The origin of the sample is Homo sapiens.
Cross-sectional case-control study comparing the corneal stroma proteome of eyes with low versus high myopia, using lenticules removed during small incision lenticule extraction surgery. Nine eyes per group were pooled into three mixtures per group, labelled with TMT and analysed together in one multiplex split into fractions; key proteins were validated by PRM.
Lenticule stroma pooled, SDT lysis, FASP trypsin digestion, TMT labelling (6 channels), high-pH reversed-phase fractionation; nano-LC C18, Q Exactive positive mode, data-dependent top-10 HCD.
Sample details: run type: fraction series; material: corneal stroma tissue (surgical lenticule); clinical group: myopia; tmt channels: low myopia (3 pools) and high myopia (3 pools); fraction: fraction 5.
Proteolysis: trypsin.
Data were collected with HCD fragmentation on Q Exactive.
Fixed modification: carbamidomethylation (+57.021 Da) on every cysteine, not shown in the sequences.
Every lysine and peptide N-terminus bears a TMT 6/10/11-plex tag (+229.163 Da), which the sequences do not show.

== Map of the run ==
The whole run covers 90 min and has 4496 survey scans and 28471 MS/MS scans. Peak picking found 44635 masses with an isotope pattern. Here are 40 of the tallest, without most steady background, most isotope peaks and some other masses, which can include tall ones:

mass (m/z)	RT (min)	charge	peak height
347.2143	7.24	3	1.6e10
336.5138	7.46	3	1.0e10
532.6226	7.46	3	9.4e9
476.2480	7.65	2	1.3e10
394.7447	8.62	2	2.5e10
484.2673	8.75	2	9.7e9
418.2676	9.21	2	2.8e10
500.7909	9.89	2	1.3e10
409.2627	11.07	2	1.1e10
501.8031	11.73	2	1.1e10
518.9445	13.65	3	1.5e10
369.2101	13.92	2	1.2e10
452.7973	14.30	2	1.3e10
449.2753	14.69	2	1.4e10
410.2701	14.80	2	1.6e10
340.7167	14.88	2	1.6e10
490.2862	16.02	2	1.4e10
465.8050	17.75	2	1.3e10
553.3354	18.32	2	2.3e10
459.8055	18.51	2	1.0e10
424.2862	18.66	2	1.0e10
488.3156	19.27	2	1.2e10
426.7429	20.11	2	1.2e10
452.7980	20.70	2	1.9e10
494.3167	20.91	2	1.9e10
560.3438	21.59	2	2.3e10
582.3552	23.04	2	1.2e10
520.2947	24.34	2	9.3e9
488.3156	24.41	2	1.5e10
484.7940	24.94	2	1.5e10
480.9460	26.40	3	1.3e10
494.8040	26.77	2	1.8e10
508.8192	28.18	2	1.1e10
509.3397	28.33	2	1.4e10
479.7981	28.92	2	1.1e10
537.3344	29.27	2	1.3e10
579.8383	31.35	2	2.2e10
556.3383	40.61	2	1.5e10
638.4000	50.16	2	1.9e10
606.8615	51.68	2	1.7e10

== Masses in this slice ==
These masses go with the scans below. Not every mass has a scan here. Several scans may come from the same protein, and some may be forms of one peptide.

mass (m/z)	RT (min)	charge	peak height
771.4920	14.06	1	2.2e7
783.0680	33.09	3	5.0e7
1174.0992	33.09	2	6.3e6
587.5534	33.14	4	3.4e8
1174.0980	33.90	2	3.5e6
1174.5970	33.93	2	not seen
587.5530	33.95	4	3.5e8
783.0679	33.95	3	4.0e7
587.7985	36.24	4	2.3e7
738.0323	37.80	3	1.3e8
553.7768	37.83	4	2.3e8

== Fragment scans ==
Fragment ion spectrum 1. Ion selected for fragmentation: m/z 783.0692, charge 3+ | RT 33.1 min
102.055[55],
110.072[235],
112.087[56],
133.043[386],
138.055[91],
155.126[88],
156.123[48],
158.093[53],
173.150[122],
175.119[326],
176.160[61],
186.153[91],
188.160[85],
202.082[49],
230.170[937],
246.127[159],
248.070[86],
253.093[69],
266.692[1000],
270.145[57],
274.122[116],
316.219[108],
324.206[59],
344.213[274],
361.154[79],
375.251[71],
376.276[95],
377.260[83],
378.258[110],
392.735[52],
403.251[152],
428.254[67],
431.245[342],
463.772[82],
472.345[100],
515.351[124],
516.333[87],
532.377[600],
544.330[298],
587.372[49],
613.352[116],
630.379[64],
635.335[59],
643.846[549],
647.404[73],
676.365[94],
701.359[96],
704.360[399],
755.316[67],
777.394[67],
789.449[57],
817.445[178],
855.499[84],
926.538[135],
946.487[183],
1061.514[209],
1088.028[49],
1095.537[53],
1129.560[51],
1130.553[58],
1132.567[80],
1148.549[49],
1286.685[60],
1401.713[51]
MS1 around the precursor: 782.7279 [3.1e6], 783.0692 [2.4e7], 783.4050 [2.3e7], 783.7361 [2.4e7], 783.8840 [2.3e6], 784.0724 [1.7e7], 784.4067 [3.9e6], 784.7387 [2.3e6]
Rank 1: NSLCIEN[+0.9840]SCIAAHDKR
Assignment confidence: very strong
From: Transforming growth factor-beta-induced protein ig-h3 (TGFBI, Q15582)
Identified fragments: 175.119 (y1), 532.377 (y2), 266.692 (y2^2), 647.404 (y3), 324.206 (y3^2), 392.735 (y4^2), 855.499 (y5), 428.254 (y5^2), 926.538 (y6), 463.772 (y6^2), 1286.685 (y9), 643.846 (y9^2), 1401.713 (y10), 701.359 (y10^2), 344.213 (b1), 431.245 (b2), 544.330 (b3), 704.360 (b4), 817.445 (b5), 946.487 (b6), 1061.514 (b7), 1148.549 (b8), 158.093 (y1-17), 515.351 (y2-17), 630.379 (y3-17), 635.335 (y9-17^2), 316.219 (a1), 403.251 (a2), 516.333 (a3), 676.365 (a4), 789.449 (a5), 777.394 (parent-17^3), 246.127 (internal LC-28), 248.070 (internal SC), 253.093 (internal HD), 274.122 (internal LC), 361.154 (internal SLC), 102.055 (imm E), 110.072 (imm H), 112.087 (imm R-17), 133.043 (imm C(cam)), 230.170 (tag ion)

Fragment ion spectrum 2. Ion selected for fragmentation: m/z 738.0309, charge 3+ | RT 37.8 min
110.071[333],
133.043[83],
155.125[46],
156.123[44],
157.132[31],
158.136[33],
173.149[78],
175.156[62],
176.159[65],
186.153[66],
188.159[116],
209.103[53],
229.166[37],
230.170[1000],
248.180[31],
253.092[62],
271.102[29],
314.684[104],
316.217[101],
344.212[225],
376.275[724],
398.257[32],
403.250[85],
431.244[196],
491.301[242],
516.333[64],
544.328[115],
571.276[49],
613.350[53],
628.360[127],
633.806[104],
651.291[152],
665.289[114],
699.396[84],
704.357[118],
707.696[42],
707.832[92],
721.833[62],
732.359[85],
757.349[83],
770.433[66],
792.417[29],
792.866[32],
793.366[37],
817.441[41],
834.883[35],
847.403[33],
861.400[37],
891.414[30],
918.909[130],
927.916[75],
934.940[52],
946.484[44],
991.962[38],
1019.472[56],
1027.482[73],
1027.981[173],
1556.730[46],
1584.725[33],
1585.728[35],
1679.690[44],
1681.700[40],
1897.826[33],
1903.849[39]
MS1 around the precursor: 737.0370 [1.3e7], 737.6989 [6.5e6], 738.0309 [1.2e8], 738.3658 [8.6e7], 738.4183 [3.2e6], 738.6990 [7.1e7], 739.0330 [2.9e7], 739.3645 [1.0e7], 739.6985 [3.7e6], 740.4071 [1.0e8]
Rank 1: no confident match

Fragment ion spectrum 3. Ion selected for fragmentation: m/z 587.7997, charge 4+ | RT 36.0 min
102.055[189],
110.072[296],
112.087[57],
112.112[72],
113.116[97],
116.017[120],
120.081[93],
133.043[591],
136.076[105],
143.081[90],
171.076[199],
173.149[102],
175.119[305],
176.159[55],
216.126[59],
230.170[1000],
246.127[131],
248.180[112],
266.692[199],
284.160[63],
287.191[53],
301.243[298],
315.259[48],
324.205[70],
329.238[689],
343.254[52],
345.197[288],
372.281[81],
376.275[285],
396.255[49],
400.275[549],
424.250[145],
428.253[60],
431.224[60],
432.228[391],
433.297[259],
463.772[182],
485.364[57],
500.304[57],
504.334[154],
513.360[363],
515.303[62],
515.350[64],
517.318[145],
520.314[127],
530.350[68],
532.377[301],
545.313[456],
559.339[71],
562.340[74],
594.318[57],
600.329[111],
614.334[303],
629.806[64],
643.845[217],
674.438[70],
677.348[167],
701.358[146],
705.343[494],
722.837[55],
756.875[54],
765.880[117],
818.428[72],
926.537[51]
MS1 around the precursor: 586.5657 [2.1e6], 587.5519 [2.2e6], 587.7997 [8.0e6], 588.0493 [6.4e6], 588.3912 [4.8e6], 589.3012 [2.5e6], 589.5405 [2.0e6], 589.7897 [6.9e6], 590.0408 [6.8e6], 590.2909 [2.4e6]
Against scan 1, the neutral mass is about 0.98 Da heavier. Recurring here: that scan's y2, y2^2, y3^2, y5^2, y6, y6^2, y9^2 and y10^2. Moved by the same mass: that scan's b1 to 345.197, b2 to 432.228, b3 to 545.313, b4 to 705.343, b5 to 818.428.
Rank 1: N[+0.9840]SLCIEN[+0.9840]SCIAAHDKR
Assignment confidence: very strong
From: Transforming growth factor-beta-induced protein ig-h3 (TGFBI, Q15582)
Identified fragments: 175.119 (y1), 532.377 (y2), 266.692 (y2^2), 324.205 (y3^2), 428.253 (y5^2), 926.537 (y6), 463.772 (y6^2), 520.314 (y7^2), 600.329 (y8^2), 643.845 (y9^2), 701.358 (y10^2), 765.880 (y11^2), 345.197 (b1), 432.228 (b2), 545.313 (b3), 705.343 (b4), 818.428 (b5), 515.350 (y2-17), 756.875 (y11-18^2), 517.318 (a3), 677.348 (a4), 102.055 (imm E), 110.072 (imm H), 112.087 (imm R-17), 133.043 (imm C(cam)), 230.170 (tag ion)

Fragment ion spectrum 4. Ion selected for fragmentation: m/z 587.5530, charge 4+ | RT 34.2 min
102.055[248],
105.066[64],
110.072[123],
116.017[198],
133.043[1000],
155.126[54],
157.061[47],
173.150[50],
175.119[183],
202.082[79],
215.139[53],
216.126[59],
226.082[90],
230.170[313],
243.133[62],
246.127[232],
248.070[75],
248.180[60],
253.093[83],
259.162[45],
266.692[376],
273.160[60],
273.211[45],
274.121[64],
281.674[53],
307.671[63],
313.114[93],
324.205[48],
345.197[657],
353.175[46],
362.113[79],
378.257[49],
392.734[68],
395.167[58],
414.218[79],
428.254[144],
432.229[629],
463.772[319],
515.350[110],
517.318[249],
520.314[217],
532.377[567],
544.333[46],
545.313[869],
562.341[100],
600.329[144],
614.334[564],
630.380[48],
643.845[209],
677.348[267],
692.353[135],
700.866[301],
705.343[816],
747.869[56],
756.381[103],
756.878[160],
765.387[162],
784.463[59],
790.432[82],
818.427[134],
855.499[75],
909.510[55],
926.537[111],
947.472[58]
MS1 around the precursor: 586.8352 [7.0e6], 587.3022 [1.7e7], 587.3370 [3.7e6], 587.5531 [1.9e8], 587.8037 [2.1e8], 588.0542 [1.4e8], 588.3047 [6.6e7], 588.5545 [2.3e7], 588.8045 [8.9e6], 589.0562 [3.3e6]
Same neutral mass as scan 1, in a different charge state. A modification may sit on another residue here, which would move the fragments between the two sites. Shared peaks include scan 1's y2^2, y3^2, y4^2, y5, y5^2, y6, y6^2 and y9^2.
Rank 1: N[+0.9840]SLCIENSCIAAHDKR
Assignment confidence: very strong
From: Transforming growth factor-beta-induced protein ig-h3 (TGFBI, Q15582)
Identified fragments: 175.119 (y1), 532.377 (y2), 266.692 (y2^2), 324.205 (y3^2), 784.463 (y4), 392.734 (y4^2), 855.499 (y5), 428.254 (y5^2), 926.537 (y6), 463.772 (y6^2), 520.314 (y7^2), 600.329 (y8^2), 643.845 (y9^2), 700.866 (y10^2), 765.387 (y11^2), 345.197 (b1), 432.229 (b2), 545.313 (b3), 705.343 (b4), 818.427 (b5), 947.472 (b6), 515.350 (y2-17), 630.380 (y3-17), 909.510 (y6-17), 692.353 (y10-17^2), 756.381 (y11-18^2), 756.878 (y11-17^2), 414.218 (b2-18), 517.318 (a3), 677.348 (a4), 790.432 (a5), 202.082 (internal NS), 215.139 (internal IE-28), 243.133 (internal IE), 246.127 (internal LC-28), 248.070 (internal SC), 253.093 (internal HD), 274.121 (internal LC), 362.113 (internal NSC), 395.167 (internal AAHD), 102.055 (imm E), 110.072 (imm H), 133.043 (imm C(cam)), 230.170 (tag ion)

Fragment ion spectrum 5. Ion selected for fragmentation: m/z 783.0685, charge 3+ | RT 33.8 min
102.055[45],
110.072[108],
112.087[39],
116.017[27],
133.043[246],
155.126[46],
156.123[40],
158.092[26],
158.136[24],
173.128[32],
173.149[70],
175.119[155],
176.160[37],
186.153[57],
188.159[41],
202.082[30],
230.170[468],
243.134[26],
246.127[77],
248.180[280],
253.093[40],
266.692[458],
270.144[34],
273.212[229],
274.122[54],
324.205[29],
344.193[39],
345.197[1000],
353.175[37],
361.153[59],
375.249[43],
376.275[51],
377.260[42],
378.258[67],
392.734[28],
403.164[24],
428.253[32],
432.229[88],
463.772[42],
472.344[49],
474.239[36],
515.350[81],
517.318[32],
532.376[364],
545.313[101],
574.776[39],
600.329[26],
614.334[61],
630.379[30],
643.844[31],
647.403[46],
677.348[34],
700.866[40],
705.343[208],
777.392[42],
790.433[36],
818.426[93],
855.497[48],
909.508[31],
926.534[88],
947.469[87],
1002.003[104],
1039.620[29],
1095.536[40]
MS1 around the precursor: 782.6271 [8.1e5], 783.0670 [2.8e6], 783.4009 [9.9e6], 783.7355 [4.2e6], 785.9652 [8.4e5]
Same neutral mass as scan 4, at another charge and at about the same time. Shared peaks include that scan's y4^2, y5, y5^2, y6, y6^2, y8^2, y9^2 and y10^2.
Rank 1: N[+0.9840]SLCIENSCIAAHDKR
Assignment confidence: very strong
From: Transforming growth factor-beta-induced protein ig-h3 (TGFBI, Q15582)
Identified fragments: 175.119 (y1), 532.376 (y2), 266.692 (y2^2), 647.403 (y3), 324.205 (y3^2), 392.734 (y4^2), 855.497 (y5), 428.253 (y5^2), 926.534 (y6), 463.772 (y6^2), 1039.620 (y7), 600.329 (y8^2), 643.844 (y9^2), 700.866 (y10^2), 1002.003 (y15^2), 345.197 (b1), 432.229 (b2), 545.313 (b3), 705.343 (b4), 818.426 (b5), 947.469 (b6), 158.092 (y1-17), 515.350 (y2-17), 630.379 (y3-17), 909.508 (y6-17), 517.318 (a3), 677.348 (a4), 790.433 (a5), 777.392 (parent-17^3), 202.082 (internal NS), 243.134 (internal IE), 246.127 (internal LC-28), 253.093 (internal HD), 274.122 (internal LC), 361.153 (internal SLC), 403.164 (internal CIE), 474.239 (internal SLCI), 102.055 (imm E), 110.072 (imm H), 112.087 (imm R-17), 133.043 (imm C(cam)), 230.170 (tag ion)

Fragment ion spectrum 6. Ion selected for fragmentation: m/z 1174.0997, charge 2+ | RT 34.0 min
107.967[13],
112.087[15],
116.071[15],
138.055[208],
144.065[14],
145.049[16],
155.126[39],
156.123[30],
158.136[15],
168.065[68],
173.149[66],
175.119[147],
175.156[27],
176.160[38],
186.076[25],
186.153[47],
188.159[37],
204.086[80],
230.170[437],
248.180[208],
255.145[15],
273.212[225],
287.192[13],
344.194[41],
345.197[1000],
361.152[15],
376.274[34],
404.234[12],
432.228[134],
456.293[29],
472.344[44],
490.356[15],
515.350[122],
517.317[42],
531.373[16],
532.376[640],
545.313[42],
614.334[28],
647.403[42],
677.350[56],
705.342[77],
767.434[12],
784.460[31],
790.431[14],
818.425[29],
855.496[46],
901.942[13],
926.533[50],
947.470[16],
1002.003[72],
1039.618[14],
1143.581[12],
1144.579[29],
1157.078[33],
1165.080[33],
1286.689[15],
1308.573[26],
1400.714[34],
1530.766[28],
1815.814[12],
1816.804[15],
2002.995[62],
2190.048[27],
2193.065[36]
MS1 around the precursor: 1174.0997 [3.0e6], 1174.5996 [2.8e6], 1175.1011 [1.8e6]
The same neutral mass as scan 1, at another charge. A modification may sit on another residue here, which would move the fragments between the two sites. Shared peaks include that scan's y1, y2, y3, y5, y6 and y9.
Rank 1: N[+0.9840]SLCIENSCIAAHDKR
Assignment confidence: very strong
From: Transforming growth factor-beta-induced protein ig-h3 (TGFBI, Q15582)
Identified fragments: 175.119 (y1), 532.376 (y2), 647.403 (y3), 784.460 (y4), 855.496 (y5), 926.533 (y6), 1039.618 (y7), 1286.689 (y9), 1400.714 (y10), 901.942 (y13^2), 2002.995 (y15), 1002.003 (y15^2), 345.197 (b1), 432.228 (b2), 545.313 (b3), 705.342 (b4), 818.425 (b5), 947.470 (b6), 1308.573 (b9), 1815.814 (b14), 515.350 (y2-17), 767.434 (y4-17), 404.234 (a2), 517.317 (a3), 677.350 (a4), 790.431 (a5), 1165.080 (parent-18^2), 361.152 (internal SLC), 112.087 (imm R-17), 230.170 (tag ion), 1816.804 (b14 M+1)

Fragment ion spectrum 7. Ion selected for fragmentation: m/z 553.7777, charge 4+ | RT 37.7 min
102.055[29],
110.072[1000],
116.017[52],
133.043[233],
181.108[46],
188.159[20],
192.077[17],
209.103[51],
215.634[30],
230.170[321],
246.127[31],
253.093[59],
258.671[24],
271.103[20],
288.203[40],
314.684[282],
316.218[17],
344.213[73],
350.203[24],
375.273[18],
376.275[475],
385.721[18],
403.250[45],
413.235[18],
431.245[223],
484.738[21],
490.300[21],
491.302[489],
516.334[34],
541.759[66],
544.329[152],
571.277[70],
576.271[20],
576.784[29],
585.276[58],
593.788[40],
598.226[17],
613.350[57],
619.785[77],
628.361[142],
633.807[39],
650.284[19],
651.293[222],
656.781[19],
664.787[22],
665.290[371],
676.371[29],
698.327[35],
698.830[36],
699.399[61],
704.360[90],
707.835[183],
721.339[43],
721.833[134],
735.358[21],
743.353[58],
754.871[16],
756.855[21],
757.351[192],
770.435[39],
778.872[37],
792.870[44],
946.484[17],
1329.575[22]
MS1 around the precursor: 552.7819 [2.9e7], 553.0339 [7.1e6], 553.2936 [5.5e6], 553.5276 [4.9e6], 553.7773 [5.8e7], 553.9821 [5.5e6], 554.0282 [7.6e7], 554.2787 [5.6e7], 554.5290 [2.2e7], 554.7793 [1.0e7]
Rank 1: no peptide assigned

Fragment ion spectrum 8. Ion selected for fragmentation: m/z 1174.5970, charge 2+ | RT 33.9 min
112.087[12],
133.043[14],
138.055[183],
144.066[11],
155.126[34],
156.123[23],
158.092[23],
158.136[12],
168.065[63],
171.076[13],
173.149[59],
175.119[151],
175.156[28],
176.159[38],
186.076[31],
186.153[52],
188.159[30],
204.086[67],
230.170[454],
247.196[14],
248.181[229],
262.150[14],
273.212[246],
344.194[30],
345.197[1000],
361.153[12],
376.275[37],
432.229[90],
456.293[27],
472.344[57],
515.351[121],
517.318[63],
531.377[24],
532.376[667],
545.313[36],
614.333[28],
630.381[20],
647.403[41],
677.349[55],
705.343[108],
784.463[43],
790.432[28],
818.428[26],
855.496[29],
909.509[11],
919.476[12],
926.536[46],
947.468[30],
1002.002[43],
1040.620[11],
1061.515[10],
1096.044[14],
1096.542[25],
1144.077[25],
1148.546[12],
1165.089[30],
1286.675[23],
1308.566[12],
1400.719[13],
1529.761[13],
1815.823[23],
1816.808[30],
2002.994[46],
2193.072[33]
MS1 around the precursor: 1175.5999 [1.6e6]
Rank 1: N[+0.9840]SLCIENSCIAAHDKR isolated at M+1
Assignment confidence: strong
From: Transforming growth factor-beta-induced protein ig-h3 (TGFBI, Q15582)
Identified fragments: 175.119 (y1), 532.376 (y2), 647.403 (y3), 784.463 (y4), 855.496 (y5), 926.536 (y6), 1286.675 (y9), 1400.719 (y10), 1529.761 (y11), 2002.994 (y15), 1002.002 (y15^2), 345.197 (b1), 432.229 (b2), 545.313 (b3), 705.343 (b4), 818.428 (b5), 947.468 (b6), 1061.515 (b7), 1148.546 (b8), 1308.566 (b9), 1815.823 (b14), 158.092 (y1-17), 515.351 (y2-17), 630.381 (y3-17), 909.509 (y6-17), 517.318 (a3), 677.349 (a4), 790.432 (a5), 919.476 (a6), 1165.089 (parent-18^2), 361.153 (internal SLC), 112.087 (imm R-17), 133.043 (imm C(cam)), 230.170 (tag ion)

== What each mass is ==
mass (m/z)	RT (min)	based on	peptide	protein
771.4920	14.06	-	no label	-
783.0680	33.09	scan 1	NSLCIEN[+0.9840]SCIAAHDKR	TGFBI
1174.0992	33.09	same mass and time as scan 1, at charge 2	NSLCIEN[+0.9840]SCIAAHDKR	TGFBI
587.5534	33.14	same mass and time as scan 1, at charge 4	NSLCIEN[+0.9840]SCIAAHDKR	TGFBI
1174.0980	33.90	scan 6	N[+0.9840]SLCIENSCIAAHDKR	TGFBI
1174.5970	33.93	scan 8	N[+0.9840]SLCIENSCIAAHDKR isolated at M+1	TGFBI
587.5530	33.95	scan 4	N[+0.9840]SLCIENSCIAAHDKR	TGFBI
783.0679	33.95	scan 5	N[+0.9840]SLCIENSCIAAHDKR	TGFBI
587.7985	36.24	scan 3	N[+0.9840]SLCIEN[+0.9840]SCIAAHDKR	TGFBI
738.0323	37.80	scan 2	no label	-
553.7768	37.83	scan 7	no label	-